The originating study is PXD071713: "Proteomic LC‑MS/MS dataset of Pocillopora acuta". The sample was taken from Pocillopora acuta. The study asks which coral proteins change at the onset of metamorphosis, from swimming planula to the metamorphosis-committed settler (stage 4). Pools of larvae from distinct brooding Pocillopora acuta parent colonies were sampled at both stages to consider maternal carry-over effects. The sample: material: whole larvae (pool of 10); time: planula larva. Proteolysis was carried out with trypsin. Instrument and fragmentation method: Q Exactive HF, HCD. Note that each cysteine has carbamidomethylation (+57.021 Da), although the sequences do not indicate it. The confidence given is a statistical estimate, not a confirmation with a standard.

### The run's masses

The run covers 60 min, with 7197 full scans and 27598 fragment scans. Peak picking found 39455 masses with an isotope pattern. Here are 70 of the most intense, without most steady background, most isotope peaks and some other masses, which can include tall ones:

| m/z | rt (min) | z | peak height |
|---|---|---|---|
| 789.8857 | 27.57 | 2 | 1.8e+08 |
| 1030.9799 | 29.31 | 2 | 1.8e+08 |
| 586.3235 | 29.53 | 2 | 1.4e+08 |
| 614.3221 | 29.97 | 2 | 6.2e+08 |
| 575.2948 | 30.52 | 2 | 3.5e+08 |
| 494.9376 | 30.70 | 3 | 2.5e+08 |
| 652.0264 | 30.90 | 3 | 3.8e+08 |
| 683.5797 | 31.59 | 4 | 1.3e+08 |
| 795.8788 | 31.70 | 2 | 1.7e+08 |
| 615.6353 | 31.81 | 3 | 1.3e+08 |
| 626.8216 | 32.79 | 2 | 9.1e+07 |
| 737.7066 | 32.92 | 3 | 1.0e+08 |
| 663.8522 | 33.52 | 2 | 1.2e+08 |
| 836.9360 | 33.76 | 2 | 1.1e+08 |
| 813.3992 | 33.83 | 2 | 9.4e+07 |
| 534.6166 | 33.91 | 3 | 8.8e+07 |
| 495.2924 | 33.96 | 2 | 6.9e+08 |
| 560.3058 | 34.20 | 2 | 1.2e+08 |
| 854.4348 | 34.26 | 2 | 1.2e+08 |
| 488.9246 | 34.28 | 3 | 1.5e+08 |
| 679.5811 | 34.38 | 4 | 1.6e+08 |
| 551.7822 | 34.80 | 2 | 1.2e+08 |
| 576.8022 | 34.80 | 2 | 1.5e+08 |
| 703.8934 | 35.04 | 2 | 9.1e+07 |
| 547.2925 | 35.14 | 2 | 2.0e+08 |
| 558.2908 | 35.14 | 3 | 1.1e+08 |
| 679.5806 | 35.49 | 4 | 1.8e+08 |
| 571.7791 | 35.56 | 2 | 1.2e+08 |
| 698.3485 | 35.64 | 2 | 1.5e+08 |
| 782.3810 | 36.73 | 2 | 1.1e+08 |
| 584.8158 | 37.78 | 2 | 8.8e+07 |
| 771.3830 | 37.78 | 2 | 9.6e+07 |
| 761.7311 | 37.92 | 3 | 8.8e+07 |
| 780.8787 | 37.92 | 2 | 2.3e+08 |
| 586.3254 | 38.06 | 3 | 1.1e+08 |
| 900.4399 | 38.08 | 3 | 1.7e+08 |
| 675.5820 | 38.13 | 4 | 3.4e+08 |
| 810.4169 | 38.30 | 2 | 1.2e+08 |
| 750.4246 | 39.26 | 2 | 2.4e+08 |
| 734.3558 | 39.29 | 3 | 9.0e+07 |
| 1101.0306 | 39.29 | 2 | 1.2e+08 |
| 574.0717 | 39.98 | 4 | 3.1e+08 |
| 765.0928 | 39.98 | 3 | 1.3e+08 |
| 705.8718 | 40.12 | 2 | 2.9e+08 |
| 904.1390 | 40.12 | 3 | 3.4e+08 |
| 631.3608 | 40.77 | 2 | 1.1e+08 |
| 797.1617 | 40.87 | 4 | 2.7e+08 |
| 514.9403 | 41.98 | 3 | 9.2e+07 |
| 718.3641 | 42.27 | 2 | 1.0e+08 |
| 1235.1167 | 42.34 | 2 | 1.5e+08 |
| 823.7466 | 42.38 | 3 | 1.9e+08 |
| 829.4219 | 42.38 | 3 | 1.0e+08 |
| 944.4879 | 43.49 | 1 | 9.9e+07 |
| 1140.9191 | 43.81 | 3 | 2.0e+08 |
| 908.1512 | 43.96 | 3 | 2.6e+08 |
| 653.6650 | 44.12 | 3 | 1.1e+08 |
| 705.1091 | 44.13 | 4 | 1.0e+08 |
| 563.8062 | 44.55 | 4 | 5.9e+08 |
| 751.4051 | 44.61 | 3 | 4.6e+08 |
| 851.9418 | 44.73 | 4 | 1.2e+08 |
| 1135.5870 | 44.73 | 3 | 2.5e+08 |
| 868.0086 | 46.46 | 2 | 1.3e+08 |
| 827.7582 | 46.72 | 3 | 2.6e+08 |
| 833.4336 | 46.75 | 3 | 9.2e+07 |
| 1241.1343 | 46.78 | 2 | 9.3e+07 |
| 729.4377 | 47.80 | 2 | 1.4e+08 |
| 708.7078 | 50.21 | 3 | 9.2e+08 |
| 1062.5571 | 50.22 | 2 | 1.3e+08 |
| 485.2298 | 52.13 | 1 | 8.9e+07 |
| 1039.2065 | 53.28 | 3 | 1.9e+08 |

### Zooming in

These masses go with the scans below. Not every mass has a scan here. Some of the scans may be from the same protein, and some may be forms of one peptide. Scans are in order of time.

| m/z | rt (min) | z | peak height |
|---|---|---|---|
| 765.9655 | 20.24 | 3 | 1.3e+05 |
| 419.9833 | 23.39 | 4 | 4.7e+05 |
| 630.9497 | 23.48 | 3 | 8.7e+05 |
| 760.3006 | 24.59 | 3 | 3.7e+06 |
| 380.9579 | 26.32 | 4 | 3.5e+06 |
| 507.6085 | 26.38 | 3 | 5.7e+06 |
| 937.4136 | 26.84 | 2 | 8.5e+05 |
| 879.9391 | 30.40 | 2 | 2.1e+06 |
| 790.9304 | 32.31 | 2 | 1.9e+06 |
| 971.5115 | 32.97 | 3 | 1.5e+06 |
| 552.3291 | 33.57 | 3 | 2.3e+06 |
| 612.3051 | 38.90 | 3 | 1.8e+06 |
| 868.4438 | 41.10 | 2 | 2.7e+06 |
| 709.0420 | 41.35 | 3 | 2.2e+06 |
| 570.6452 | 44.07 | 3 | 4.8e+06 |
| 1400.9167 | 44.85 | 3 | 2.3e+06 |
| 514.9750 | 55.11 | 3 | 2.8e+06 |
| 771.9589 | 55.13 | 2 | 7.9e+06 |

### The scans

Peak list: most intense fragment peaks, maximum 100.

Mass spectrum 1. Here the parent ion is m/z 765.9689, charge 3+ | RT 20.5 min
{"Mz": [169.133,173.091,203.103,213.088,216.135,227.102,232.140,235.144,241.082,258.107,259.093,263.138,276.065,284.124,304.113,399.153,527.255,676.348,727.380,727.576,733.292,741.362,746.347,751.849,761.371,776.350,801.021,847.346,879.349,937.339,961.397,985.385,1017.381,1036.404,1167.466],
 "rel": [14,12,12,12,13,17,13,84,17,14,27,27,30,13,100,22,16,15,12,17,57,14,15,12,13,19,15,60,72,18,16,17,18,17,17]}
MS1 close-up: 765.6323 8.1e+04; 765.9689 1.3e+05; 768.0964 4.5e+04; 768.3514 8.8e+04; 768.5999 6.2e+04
Putative peptide: YVCDPGEDKMYGM[+15.9949]PDCEGR with an M+1 precursor (85%)
From: P-type domain-containing protein (PMEA_00008508, A0AAU9WMZ0, Pocillopora meandrina)
Peak annotations:
- 235.14: a2
- 879.35: y15++
- 847.35: y15-CH4SO++
- 733.29: y6
- 263.14: b2
- 399.15: DPGE internal
- 284.12: PGE internal
- 232.14: y2

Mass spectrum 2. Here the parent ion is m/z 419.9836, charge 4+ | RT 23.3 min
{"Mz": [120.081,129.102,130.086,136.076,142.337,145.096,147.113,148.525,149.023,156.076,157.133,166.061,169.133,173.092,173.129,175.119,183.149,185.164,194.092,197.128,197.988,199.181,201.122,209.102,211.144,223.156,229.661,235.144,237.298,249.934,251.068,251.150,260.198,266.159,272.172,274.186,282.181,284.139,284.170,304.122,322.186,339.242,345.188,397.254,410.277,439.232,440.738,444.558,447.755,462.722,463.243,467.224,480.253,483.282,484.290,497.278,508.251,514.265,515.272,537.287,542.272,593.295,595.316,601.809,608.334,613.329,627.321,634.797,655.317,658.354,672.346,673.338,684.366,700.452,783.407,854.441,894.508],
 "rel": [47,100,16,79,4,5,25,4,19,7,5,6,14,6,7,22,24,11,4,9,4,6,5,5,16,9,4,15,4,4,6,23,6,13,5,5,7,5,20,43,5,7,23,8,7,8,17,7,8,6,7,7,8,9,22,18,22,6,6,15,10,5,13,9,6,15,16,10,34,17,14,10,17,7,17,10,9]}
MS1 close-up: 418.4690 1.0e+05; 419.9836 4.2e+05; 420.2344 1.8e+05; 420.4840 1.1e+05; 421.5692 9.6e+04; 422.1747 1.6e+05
Putative peptide: RTSYFKPLAESLHK (99%)
From: Methyltransferase domain-containing protein (pdam_00009195, A0A3M6TTP5, Pocillopora damicornis)
Peak annotations:
- 129.10: y1-H2O
- 136.08: imm(Y)
- 120.08: imm(F)
- 655.32: b5
- 147.11: y1
- 183.15: PL-CO internal
- 345.19: b3
- 251.15: LH internal
- 484.29: y4
- 508.25: b4
- 284.17: y2
- 497.28: b8++
- 783.41: b6
- 440.74: b7++
- 684.37: y6
- 658.35: y11-NH3++
- 627.32: a5
- 130.09: y1-NH3
- 211.14: PL internal
- 613.33: y5
- 595.32: y5-H2O
- 266.16: y2-H2O
- 894.51: y8
- 223.16: LH-CO internal
- 439.23: YFK internal
- 447.76: y8++
- 480.25: a4
- 397.25: y3
- 467.22: ESLH internal
- 173.13: SL-CO internal
- 410.28: KPLA internal
- 282.18: PLA internal
- 201.12: SL internal

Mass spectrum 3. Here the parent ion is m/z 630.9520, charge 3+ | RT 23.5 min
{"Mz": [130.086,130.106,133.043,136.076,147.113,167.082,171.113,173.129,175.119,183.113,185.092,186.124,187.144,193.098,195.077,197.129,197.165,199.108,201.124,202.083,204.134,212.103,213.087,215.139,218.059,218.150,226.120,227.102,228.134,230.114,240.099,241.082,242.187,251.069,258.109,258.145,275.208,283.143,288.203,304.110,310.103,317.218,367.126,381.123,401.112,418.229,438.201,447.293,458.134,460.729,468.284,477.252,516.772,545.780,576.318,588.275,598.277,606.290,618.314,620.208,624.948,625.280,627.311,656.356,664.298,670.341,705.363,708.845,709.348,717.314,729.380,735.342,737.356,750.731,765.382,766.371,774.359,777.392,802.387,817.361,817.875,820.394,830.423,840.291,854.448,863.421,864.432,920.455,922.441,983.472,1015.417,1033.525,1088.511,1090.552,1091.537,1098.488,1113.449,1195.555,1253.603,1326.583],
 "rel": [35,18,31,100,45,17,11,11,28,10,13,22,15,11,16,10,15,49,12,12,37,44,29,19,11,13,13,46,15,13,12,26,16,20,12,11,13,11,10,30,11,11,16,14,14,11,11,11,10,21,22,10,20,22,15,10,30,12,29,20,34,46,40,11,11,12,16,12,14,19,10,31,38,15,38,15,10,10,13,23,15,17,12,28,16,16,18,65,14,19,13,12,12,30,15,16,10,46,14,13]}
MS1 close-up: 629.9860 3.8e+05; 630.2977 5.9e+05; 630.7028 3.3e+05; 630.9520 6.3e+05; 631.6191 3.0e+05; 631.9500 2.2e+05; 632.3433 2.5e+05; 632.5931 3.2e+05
Putative peptide: QECGYYGIGKEECLGK (99%)
From: P-type domain-containing protein (PMEA_00008508, A0AAU9WMZ0, Pocillopora meandrina)
Peak annotations:
- 136.08: imm(Y)
- 920.46: y8
- 625.28: prec-NH3+++
- 147.11: y1
- 627.31: y11++
- 737.36: y13++
- 204.13: y2
- 130.09: y1-NH3
- 624.95: prec-H2O+++
- 133.04: imm(C(cam))
- 735.34: y6
- 1090.55: y10
- 618.31: y11-H2O++
- 840.29: b7-H2O
- 241.08: b2-NH3
- 817.36: y14++
- 545.78: y10++
- 186.12: y2-H2O
- 460.73: y8++
- 620.21: b5-H2O
- 717.31: y6-H2O
- 863.42: y7
- 228.13: GIG internal
- 709.35: y12++ M+1
- 381.12: CGY internal
- 1253.60: y11
- 401.11: b3-NH3
- 230.11: a2
- 606.29: y5
- 708.85: y12++
- 258.11: b2
- 240.10: b2-H2O
- 1033.53: y9
- 171.11: GI internal
- 317.22: y3
- 258.15: KE internal
- 218.06: CG internal
- 477.25: y4
- 458.13: b4-NH3
- 588.28: y5-H2O

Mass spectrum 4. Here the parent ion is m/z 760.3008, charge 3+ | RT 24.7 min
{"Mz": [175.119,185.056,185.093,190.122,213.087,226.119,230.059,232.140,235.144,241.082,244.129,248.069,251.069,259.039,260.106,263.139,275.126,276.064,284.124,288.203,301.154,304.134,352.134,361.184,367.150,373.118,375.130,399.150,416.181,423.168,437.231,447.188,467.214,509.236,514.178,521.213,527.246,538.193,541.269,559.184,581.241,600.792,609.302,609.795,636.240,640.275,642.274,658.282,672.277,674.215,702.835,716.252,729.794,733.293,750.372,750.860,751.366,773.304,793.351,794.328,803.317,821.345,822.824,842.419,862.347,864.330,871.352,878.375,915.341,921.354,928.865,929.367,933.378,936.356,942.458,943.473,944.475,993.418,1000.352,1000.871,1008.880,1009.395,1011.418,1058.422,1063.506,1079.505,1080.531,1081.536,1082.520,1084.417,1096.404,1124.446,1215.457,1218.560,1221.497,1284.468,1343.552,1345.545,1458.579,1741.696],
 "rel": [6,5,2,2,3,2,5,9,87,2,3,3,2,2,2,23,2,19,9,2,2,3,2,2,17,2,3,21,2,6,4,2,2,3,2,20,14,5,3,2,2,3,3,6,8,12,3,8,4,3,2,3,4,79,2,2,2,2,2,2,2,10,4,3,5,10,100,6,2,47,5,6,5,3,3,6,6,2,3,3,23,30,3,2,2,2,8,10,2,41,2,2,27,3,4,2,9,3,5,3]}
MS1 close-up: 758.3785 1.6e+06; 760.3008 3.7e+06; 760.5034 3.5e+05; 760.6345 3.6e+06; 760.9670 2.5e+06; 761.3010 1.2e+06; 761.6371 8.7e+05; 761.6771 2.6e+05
Putative peptide: YVCDPGEDKMYGMPDCEGR (99%)
From: P-type domain-containing protein (PMEA_00008508, A0AAU9WMZ0, Pocillopora meandrina)
Peak annotations:
- 871.35: y15++
- 235.14: a2
- 733.29: y6
- 921.35: y8
- 1084.42: y9
- 1215.46: y10
- 1008.88: y17++
- 263.14: b2
- 399.15: DPGE internal
- 521.21: y4
- 276.06: CD internal
- 367.15: y6++
- 527.25: PGEDK internal
- 864.33: y7
- 232.14: y2
- 1343.55: y11
- 284.12: PGE internal
- 636.24: y5
- 658.28: PGEDKM internal
- 423.17: b3
- 929.37: y16++ M+1
- 175.12: y1
- 862.35: y15-H2O++
- 1458.58: y12
- 538.19: b4
- 928.87: y16++
- 822.82: y14++
- 672.28: y11++
- 729.79: y12++
- 244.13: DK internal
- 375.13: VCD internal
- 248.07: CD-CO internal
- 213.09: DP internal
- 1741.70: y15
- 260.11: VC internal
- 361.18: y3
- 559.18: PDCEG internal
- 1058.42: y18++
- 352.13: MYG internal
- 373.12: CDP internal
- 185.09: DP-CO internal

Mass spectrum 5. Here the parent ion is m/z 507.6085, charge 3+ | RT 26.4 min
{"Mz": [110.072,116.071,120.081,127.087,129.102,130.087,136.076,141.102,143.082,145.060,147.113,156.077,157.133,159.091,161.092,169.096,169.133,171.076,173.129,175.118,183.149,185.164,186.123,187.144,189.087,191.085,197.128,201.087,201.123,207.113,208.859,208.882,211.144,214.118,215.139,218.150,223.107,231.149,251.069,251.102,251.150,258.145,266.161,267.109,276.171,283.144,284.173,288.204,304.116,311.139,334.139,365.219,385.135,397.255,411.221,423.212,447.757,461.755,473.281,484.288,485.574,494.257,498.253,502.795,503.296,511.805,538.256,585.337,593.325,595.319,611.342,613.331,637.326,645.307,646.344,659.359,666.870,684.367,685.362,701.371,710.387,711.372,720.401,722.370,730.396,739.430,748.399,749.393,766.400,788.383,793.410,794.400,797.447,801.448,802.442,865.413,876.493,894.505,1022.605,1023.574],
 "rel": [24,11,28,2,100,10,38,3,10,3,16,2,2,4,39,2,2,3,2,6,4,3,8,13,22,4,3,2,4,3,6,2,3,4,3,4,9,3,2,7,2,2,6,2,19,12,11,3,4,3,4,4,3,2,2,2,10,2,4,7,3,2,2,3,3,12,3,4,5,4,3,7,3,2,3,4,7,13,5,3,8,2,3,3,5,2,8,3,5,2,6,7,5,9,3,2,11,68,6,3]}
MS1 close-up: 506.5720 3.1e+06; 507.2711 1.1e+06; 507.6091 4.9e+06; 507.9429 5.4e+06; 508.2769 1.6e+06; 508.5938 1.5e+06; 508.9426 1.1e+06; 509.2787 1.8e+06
Against scan 2, the neutral mass is about 156.10 Da lighter. Shared peaks include scan 2's y1, y2, y3, y4, y5, y6, y8 and y8++. Moved by the same mass: scan 2's b3 to 189.09 (b2 here).
Putative peptide: TSYFKPLAESLHK (99%)
From: Methyltransferase domain-containing protein (pdam_00009195, A0A3M6TTP5, Pocillopora damicornis)
Peak annotations:
- 129.10: y1-H2O
- 894.51: y8
- 161.09: a2
- 136.08: imm(Y)
- 120.08: imm(F)
- 110.07: imm(H)
- 189.09: b2
- 276.17: FK internal
- 147.11: y1
- 684.37: y6
- 283.14: YF-CO internal
- 511.81: y9++
- 284.17: y2
- 876.49: y8-H2O
- 447.76: y8++
- 130.09: y1-NH3
- 223.11: SY-CO internal
- 710.39: y12++
- 666.87: y11++
- 613.33: y5
- 251.10: SY internal
- 484.29: y4
- 266.16: y2-H2O
- 1022.61: y9
- 797.45: y7
- 585.34: y10++
- 334.14: b3-H2O
- 183.15: PL-CO internal
- 201.12: SL internal
- 595.32: y5-H2O
- 211.14: PL internal
- 503.30: y9-NH3++
- 171.08: b2-H2O
- 611.34: PLAESL internal
- 502.80: y9-H2O++
- 311.14: YF internal
- 201.09: AE internal
- 251.15: LH internal
- 498.25: PLAES internal
- 397.26: y3
- 411.22: PLAE internal
- 173.13: SL-CO internal
Another precursor seems to contribute: M[+15.9949]ADDFKAEVEFAK (3+, m/z 506.24): y2 218.15, y3 365.22, y4 494.26, y5 593.33, y6 722.37, y7 793.41

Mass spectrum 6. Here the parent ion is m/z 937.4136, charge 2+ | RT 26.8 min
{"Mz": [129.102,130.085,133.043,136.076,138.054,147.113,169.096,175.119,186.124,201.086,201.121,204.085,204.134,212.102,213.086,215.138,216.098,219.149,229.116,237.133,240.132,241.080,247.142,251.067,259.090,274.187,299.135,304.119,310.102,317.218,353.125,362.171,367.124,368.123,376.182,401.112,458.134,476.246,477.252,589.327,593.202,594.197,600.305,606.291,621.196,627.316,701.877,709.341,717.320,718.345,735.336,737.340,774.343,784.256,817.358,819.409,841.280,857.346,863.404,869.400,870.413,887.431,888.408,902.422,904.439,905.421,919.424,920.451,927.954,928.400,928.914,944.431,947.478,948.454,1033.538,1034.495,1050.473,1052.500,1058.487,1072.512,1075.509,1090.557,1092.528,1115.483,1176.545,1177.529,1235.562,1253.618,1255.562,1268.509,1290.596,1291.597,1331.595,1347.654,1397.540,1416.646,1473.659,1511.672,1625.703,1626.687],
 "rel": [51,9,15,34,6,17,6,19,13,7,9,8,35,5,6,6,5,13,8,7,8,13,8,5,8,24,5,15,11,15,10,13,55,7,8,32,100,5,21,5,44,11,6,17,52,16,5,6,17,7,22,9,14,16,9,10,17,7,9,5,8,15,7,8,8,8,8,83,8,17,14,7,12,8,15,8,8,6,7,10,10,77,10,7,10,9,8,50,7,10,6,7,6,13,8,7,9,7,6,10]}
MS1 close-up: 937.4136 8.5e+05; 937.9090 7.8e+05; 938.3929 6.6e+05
Against scan 3, the neutral mass is about 17.02 Da lighter. Shared peaks include scan 3's y4, y5, y6, y8, y9, y10, y11 and y11++. Moved by the same mass: that scan's b2 to 241.08.
Putative peptide: [-17.0265]-QECGYYGIGKEECLGK (90%)
From: P-type domain-containing protein (PMEA_00008508, A0AAU9WMZ0, Pocillopora meandrina)
Peak annotations:
- 458.13: b4
- 920.45: y8
- 1090.56: y10
- 621.20: b5
- 129.10: y1-H2O
- 1253.62: y11
- 593.20: a5
- 204.13: y2
- 136.08: imm(Y)
- 401.11: b3
- 735.34: y6
- 477.25: y4
- 606.29: y5
- 717.32: y6-H2O
- 841.28: b7
- 928.40: prec-H2O++
- 147.11: y1
- 627.32: y11++
- 784.26: b6
- 317.22: y3
- 133.04: imm(C(cam))
- 1033.54: y9
- 241.08: b2
- 186.12: y2-H2O
- 1268.51: b11
- 130.09: y1-NH3
- 259.09: EE internal
- 213.09: a2

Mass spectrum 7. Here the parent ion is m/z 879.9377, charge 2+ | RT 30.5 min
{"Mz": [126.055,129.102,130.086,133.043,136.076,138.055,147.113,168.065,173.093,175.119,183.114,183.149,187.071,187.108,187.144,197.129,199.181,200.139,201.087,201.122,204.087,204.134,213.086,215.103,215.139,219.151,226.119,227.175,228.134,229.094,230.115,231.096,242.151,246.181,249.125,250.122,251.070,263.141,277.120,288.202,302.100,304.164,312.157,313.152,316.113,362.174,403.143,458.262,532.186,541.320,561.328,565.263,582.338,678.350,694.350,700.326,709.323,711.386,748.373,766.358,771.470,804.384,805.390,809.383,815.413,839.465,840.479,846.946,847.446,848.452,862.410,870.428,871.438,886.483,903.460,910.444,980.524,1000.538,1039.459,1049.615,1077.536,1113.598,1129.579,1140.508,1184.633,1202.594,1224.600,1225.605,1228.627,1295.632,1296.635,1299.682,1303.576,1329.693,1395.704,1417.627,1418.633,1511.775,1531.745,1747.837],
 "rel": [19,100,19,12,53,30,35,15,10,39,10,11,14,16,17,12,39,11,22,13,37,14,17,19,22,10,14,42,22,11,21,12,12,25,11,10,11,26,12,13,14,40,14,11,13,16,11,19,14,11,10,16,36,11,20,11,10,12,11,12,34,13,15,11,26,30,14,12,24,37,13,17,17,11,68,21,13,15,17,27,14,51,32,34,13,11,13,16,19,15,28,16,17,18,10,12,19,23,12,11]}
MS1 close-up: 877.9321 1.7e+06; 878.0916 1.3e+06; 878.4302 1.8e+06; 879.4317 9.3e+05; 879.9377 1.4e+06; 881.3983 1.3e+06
Putative peptide: AETQTVENDPITELAK (90%)
From: Cytochrome P450 (PMEA_00023698, A0AAU9XGL5, Pocillopora meandrina)
Peak annotations:
- 129.10: y1-H2O
- 147.11: y1
- 771.47: y7
- 1129.58: y10
- 201.09: b2
- 130.09: y1-NH3
- 1228.63: y11
- 1329.69: y12
- 871.44: prec-NH3++
- 1000.54: y9
- 201.12: y2-NH3
- 200.14: y2-H2O
- 886.48: y8
- 561.33: y5
- 173.09: a2
Another precursor seems to contribute: ITDGEEPLPQIM[+15.9949]VDGK (2+, m/z 879.43): y2 204.13, b2 215.14, y5 565.26, y6 678.35, y8 903.46, y10 1113.60

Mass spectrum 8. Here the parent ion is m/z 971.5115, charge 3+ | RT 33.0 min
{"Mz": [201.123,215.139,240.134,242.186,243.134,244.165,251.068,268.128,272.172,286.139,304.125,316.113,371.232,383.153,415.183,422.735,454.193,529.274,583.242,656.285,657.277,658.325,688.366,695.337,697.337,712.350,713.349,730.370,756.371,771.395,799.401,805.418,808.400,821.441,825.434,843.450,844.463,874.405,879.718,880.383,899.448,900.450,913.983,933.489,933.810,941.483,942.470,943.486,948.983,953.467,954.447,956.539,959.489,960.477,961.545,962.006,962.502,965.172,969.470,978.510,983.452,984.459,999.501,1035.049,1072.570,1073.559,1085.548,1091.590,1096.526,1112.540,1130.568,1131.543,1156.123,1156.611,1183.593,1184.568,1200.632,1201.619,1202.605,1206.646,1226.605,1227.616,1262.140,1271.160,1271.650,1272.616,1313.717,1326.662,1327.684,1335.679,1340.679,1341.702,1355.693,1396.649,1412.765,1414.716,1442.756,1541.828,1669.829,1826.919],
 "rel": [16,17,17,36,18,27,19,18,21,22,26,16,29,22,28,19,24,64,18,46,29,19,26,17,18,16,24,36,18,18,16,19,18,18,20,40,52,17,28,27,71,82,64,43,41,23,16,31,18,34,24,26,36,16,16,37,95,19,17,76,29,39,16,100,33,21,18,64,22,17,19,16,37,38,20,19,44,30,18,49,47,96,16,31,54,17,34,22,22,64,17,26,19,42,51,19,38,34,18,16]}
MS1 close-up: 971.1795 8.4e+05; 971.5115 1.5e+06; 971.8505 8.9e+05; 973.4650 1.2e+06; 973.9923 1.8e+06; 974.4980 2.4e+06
Putative peptide: IKEETEIIEGEVVEIQIDRPASGTGAK with an M+1 precursor (99%)
From: RuvB-like helicase (PMEA_00032545, A0AAU9XVY2, Pocillopora meandrina)
Peak annotations:
- 1035.05: y20++
- 978.51: y19++
- 1091.59: y21++
- 913.98: y18++
- 1335.68: y25++
- 1271.65: b11
- 844.46: y9
- 1206.65: y23++
- 1200.63: y12
- 933.49: y26+++
- 843.45: b7
- 1442.76: y14
- 1156.12: y22++
- 242.19: b2
- 730.37: b6
- 959.49: y10
- 1541.83: y15
- 1313.72: y13
- 1072.57: y11
- 1271.16: y24++
- 371.23: b3
- 415.18: EGEV internal
- 688.37: y8
- 956.54: b8
- 713.35: b6-NH3
- 941.48: y10-H2O
- 1326.66: y25-H2O++
- 286.14: GEV internal
- 1183.59: y12-NH3
- 825.43: b7-H2O
- 422.74: y9++
- 965.17: prec-H2O+++
- 268.13: GEV-H2O internal
- 942.47: y10-NH3
- 712.35: b6-H2O
- 1262.14: y24-H2O++
- 201.12: y2-NH3
- 316.11: EGE internal

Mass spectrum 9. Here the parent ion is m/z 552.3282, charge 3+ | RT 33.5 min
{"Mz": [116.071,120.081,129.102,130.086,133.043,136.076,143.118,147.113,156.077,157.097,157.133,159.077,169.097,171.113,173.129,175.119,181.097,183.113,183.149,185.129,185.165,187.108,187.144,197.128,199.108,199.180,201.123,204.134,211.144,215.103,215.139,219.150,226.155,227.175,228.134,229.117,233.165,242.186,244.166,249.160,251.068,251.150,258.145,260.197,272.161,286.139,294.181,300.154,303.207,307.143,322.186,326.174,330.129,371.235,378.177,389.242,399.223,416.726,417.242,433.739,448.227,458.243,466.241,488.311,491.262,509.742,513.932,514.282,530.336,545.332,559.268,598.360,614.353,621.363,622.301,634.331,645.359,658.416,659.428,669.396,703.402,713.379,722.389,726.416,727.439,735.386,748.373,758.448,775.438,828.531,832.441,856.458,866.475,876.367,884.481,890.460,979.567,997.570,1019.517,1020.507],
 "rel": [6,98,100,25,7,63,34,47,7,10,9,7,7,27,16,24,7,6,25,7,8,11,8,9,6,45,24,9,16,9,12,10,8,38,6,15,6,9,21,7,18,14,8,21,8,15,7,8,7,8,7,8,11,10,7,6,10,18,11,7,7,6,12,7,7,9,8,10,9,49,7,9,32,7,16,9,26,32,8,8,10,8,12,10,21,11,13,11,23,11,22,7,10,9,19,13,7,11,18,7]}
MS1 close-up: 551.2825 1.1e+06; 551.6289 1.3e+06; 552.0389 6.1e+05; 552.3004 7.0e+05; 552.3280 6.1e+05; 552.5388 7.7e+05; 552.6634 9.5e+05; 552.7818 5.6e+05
Putative peptide: IKIDAGAGTGLVGIELK (98%)
From: a variant or close relative of Methyltransferase domain-containing protein (pdam_00009195, A0A3M6TTP5, Pocillopora damicornis)
Peak annotations:
- 129.10: y1-H2O
- 147.11: y1
- 658.42: y6
- 130.09: y1-NH3
- 260.20: y2
- 884.48: b10
- 828.53: y8
- 997.57: b11
- 866.48: b10-H2O
- 726.42: b8
- 371.24: y3-H2O
- 598.36: b6
- 242.19: b2
- 669.40: b7
- 979.57: b11-H2O
- 433.74: b10-H2O++
- 389.24: y3

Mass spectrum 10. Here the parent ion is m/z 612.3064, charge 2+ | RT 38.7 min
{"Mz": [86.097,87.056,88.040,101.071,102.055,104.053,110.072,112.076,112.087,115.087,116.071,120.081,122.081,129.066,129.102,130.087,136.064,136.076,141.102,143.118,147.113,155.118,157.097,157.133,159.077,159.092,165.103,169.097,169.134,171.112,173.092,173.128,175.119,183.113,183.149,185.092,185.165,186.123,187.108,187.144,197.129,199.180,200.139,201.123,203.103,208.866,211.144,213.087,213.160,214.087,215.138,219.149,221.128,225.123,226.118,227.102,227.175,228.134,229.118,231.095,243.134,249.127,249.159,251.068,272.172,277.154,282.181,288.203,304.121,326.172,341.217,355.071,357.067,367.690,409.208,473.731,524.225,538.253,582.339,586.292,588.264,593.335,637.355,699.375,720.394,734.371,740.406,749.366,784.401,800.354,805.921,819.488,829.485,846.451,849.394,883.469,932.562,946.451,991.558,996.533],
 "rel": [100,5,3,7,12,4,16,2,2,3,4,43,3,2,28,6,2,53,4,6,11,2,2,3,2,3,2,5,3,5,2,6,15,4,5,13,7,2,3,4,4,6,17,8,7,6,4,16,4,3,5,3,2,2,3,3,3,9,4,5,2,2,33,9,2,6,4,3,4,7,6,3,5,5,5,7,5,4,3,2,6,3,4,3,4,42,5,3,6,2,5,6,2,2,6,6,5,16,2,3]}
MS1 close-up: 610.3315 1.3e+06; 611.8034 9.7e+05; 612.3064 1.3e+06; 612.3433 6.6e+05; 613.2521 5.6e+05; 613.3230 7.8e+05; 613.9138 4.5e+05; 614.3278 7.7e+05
Putative peptide: YLPDPLDFDK with an M+1 precursor (99%)
From: Cytochrome P450 (PMEA_00023698, A0AAU9XGL5, Pocillopora meandrina)
Peak annotations:
- 86.10: imm(L/I)
- 136.08: imm(Y)
- 120.08: imm(F)
- 734.37: y6
- 249.16: a2
- 129.10: y1-H2O
- 213.09: PD internal
- 946.45: y8
- 185.09: PD-CO internal
- 147.11: y1
- 201.12: LD-CO internal
- 326.17: LPD internal
- 473.73: y8++
- 588.26: PLDFD internal
- 849.39: y7
- 277.15: b2
- 130.09: y1-NH3
- 183.15: LP-CO internal
- 367.69: y6++
- 409.21: y3
- 538.25: PDPLD internal
- 211.14: LP internal
- 229.12: LD internal
- 88.04: imm(D)
- 699.38: b6
- 586.29: b5

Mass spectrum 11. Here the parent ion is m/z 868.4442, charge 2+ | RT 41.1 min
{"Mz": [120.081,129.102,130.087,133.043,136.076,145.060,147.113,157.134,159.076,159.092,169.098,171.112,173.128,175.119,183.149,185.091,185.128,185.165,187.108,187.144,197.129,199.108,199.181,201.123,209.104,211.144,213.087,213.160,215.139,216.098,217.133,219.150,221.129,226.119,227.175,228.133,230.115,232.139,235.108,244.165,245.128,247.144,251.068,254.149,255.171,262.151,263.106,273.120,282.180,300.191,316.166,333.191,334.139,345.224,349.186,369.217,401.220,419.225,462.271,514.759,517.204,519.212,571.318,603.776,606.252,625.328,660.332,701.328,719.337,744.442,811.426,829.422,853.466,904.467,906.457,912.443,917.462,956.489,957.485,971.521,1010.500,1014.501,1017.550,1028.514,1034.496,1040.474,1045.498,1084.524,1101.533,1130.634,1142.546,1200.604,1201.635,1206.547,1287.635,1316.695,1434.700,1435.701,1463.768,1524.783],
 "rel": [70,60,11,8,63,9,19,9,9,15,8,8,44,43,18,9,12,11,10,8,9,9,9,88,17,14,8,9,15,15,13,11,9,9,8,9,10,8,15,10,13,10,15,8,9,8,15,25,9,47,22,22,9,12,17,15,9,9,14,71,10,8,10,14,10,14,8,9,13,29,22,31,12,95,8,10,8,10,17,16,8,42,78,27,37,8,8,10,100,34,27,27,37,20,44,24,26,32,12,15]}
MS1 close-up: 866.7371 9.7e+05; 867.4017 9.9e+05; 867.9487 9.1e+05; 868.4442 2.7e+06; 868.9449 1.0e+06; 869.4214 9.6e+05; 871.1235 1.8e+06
Putative peptide: SGQFDALICGGALITGR (65%); alternatively SGQFDALICGGALLTGR (30%)
From: Methyltransferase domain-containing protein (pdam_00009195, A0A3M6TTP5, Pocillopora damicornis)
Peak annotations for the first candidate:
- 904.47: y9
- 1017.55: y10
- 120.08: imm(F)
- 175.12: y1
- 1130.63: y11
- 744.44: y8
- 273.12: b3
- 1316.70: y13
- 333.19: y3
- 719.34: b7
- 245.13: a3
- 1463.77: y14
- 606.25: b6
- 517.20: b5-H2O
- 334.14: FDA internal
- 701.33: b7-H2O
- 145.06: b2
- 133.04: imm(C(cam))
- 232.14: y2
Another precursor seems to contribute: SLVFSVSGQGFYLSSR (2+, m/z 867.45): b2 201.12, y2 262.15, b3 300.19, y3 349.19, y5 625.33, y7 829.42, y8 957.49, y9 1014.50, y10 1101.53, y11 1200.60, y12 1287.64, y13 1434.70

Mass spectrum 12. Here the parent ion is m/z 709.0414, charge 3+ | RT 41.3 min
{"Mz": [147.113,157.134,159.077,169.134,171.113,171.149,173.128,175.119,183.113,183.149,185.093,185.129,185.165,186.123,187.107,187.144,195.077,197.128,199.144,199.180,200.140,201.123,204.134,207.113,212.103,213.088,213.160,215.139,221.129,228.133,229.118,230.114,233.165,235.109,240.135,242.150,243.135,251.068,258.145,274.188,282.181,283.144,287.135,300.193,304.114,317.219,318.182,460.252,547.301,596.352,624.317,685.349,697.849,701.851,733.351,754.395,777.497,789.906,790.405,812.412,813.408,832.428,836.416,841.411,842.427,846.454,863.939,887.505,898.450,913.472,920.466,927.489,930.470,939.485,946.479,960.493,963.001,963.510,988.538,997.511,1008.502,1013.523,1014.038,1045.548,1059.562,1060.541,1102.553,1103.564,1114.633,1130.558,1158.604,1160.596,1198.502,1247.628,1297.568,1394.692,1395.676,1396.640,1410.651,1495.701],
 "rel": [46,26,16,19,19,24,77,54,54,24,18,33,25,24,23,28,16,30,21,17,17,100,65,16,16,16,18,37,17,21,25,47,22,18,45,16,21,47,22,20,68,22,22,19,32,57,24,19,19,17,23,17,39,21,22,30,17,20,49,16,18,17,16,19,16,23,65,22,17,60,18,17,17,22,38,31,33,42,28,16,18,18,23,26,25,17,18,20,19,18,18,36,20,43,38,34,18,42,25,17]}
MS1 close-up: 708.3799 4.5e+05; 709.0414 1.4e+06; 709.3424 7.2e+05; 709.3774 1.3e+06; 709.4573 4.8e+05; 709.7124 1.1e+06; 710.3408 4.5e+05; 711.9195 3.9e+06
Putative peptide: TQGFLALFSGDTGEIKGEVR (90%)
From: RuvB-like helicase (PMEA_00032545, A0AAU9XVY2, Pocillopora meandrina)
Peak annotations:
- 175.12: y1
- 230.11: b2
- 1247.63: y12
- 697.85: y13++
- 1160.60: y11
- 1394.69: y13
- 754.40: y14++
- 988.54: y9
- 624.32: y12++
- 846.45: y16++
- 939.49: y18-H2O++
- 887.51: y8
- 287.14: b3
- 1103.56: y10
- 274.19: y2
- 789.91: y15++
- 460.25: y4
- 212.10: b2-H2O
- 213.09: b2-NH3

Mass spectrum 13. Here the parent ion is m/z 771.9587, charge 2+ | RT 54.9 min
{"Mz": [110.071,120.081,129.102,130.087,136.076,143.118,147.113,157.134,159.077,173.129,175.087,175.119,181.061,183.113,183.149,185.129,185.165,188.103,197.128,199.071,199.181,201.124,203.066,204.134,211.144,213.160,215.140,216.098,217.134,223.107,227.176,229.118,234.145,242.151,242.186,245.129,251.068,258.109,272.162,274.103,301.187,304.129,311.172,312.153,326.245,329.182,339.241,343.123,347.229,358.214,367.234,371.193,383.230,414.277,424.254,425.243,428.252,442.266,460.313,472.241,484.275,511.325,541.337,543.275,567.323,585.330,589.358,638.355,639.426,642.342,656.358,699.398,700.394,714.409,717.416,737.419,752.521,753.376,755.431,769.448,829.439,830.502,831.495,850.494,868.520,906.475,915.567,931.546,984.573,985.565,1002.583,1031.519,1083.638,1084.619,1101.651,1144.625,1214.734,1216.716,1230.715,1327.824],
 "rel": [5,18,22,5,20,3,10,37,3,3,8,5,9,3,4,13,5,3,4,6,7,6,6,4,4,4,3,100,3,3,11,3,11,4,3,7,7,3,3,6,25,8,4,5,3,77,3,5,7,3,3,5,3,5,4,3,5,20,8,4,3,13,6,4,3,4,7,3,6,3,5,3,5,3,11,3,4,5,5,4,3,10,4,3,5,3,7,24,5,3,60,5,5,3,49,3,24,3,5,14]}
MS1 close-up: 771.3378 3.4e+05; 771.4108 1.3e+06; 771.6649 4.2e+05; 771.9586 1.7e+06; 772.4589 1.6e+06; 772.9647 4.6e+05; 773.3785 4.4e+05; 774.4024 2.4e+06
Putative peptide: SQLLVATLQELLSK (99%)
From: Mitochondrial import inner membrane translocase subunit (pdam_00011467, A0A3M6URU6, Pocillopora damicornis)
Peak annotations:
- 216.10: b2
- 329.18: b3
- 1002.58: y9
- 1101.65: y10
- 301.19: a3
- 1214.73: y11
- 931.55: y8
- 129.10: y1-H2O
- 442.27: b4
- 1327.82: y12
- 227.18: LL internal
- 717.42: y6
- 234.15: y2
- 830.50: y7
- 147.11: y1
- 460.31: y4
- 347.23: y3
- 199.18: LL-CO internal
- 589.36: y5
- 201.12: LS internal
- 199.07: b2-NH3
- 541.34: b5
- 984.57: y9-H2O
- 1083.64: y10-H2O
- 130.09: y1-NH3
- 371.19: LQE internal
- 700.39: y6-NH3
- 185.17: LV-CO internal
- 312.15: b3-NH3
- 242.15: QL internal
- 424.25: b4-H2O
- 311.17: b3-H2O
- 197.13: TL-H2O internal
- 213.16: LV internal
- 472.24: TLQE internal
- 173.13: LS-CO internal
- 484.28: LQEL internal
- 215.14: TL internal
- 326.25: LLV internal
- 1084.62: y10-NH3
- 425.24: b4-NH3
- 985.57: y9-NH3
- 272.16: VAT internal
- 699.40: y6-H2O
- 183.11: LS-H2O internal
- 258.11: QE internal
- 188.10: a2

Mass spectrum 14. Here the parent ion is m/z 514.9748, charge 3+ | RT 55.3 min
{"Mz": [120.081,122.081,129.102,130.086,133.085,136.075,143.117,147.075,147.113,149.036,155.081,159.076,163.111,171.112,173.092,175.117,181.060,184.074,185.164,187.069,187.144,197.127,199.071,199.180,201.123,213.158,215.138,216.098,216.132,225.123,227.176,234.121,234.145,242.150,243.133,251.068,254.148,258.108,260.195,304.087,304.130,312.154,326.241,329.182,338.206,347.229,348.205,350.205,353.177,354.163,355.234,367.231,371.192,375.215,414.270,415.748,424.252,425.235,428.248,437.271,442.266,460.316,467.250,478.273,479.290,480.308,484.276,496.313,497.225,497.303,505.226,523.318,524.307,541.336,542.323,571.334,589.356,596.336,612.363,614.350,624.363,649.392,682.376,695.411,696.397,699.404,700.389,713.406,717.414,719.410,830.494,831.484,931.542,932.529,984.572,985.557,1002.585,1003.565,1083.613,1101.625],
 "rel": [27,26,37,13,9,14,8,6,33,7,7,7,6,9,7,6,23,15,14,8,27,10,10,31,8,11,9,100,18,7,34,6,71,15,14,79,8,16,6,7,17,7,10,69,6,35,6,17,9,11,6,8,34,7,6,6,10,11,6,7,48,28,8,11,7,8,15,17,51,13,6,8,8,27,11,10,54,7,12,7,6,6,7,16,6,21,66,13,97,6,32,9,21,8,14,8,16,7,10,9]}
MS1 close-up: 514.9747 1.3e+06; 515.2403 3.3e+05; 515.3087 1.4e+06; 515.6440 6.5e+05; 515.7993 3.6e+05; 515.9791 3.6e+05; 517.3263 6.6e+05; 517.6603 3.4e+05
The same neutral mass as scan 13, at another charge and at about the same time. The peaks in common include scan 13's y2, y3, y4, y5, y6, y7, y8 and y9.
Putative peptide: SQLLVATLQELLSK (99%)
From: Mitochondrial import inner membrane translocase subunit (pdam_00011467, A0A3M6URU6, Pocillopora damicornis)
Peak annotations:
- 216.10: b2
- 717.41: y6
- 234.15: y2
- 329.18: b3
- 700.39: y6-NH3
- 589.36: y5
- 442.27: b4
- 129.10: y1-H2O
- 347.23: y3
- 227.18: LL internal
- 371.19: LQE internal
- 147.11: y1
- 830.49: y7
- 199.18: LL-CO internal
- 460.32: y4
- 187.14: TL-CO internal
- 541.34: b5
- 931.54: y8
- 699.40: y6-H2O
- 216.13: y2-H2O
- 350.21: y6-H2O++
- 258.11: QE internal
- 1002.59: y9
- 695.41: b7-H2O
- 242.15: QL internal
- 484.28: LQEL internal
- 185.16: LV-CO internal
- 243.13: EL internal
- 984.57: y9-H2O
- 130.09: y1-NH3
- 713.41: b7
- 612.36: b6
- 213.16: LV internal
- 425.24: b4-NH3
- 542.32: y10-H2O++
- 326.24: LLV internal
- 1083.61: b10
- 424.25: b4-H2O
- 197.13: TL-H2O internal
- 199.07: b2-NH3
- 171.11: VA internal
- 215.14: TL internal
- 523.32: b5-H2O
- 201.12: LS internal
- 985.56: y9-NH3
- 143.12: VA-CO internal
- 524.31: b5-NH3
- 312.15: b3-NH3
- 155.08: AT-H2O internal
- 225.12: EL-H2O internal
- 173.09: AT internal
- 355.23: QLL internal
- 696.40: b7-NH3
- 414.27: a4
- 415.75: y7++

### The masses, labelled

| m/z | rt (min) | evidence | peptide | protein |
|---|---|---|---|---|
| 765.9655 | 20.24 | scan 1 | YVCDPGEDKMYGM[+15.9949]PDCEGR with an M+1 precursor | P-type domain-containing protein (A0AAU9WMZ0) |
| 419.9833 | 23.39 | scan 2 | RTSYFKPLAESLHK | Methyltransferase domain-containing protein (A0A3M6TTP5) |
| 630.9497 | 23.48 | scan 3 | QECGYYGIGKEECLGK | P-type domain-containing protein (A0AAU9WMZ0) |
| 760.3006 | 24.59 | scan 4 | YVCDPGEDKMYGMPDCEGR | P-type domain-containing protein (A0AAU9WMZ0) |
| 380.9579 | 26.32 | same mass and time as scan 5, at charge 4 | TSYFKPLAESLHK | Methyltransferase domain-containing protein (A0A3M6TTP5) |
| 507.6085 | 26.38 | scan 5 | TSYFKPLAESLHK | Methyltransferase domain-containing protein (A0A3M6TTP5) |
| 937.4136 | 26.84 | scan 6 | [-17.0265]-QECGYYGIGKEECLGK | P-type domain-containing protein (A0AAU9WMZ0) |
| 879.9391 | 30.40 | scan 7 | AETQTVENDPITELAK | Cytochrome P450 (A0AAU9XGL5) |
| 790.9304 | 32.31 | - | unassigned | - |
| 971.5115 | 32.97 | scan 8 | IKEETEIIEGEVVEIQIDRPASGTGAK with an M+1 precursor | RuvB-like helicase (A0AAU9XVY2) |
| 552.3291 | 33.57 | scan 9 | IKIDAGAGTGLVGIELK | a variant or close relative of Methyltransferase domain-containing protein (A0A3M6TTP5) |
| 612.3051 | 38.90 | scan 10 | YLPDPLDFDK with an M+1 precursor | Cytochrome P450 (A0AAU9XGL5) |
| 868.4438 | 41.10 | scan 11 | SGQFDALICGGALITGR (I or L uncertain) | Methyltransferase domain-containing protein (A0A3M6TTP5) |
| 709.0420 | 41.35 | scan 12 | TQGFLALFSGDTGEIKGEVR | RuvB-like helicase (A0AAU9XVY2) |
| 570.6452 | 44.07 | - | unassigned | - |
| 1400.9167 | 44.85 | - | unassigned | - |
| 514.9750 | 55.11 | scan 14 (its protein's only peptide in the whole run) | SQLLVATLQELLSK | Mitochondrial import inner membrane translocase subunit (A0A3M6URU6) (rests on one peptide) |
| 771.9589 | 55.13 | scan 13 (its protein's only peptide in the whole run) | SQLLVATLQELLSK | Mitochondrial import inner membrane translocase subunit (A0A3M6URU6) (rests on one peptide) |

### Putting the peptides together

- Scans 1, 3, 4 and 6: 2 peptides of P-type domain-containing protein (PMEA_00008508, A0AAU9WMZ0, Pocillopora meandrina). These scans cover residues 80-95 and 132-150 of its 159 residues.
- Scans 2, 5, 9 and 11: 4 peptides of Methyltransferase domain-containing protein (pdam_00009195, A0A3M6TTP5, Pocillopora damicornis) or of its close relatives.
- Scans 7 and 10: 2 peptides of Cytochrome P450 (PMEA_00023698, A0AAU9XGL5, Pocillopora meandrina). These scans cover residues 202-217 and 241-250 of its 1445 residues.
- Scans 8 and 12: 2 peptides of RuvB-like helicase (PMEA_00032545, A0AAU9XVY2, Pocillopora meandrina). These scans cover residues 86-112 and 209-228 of its 427 residues.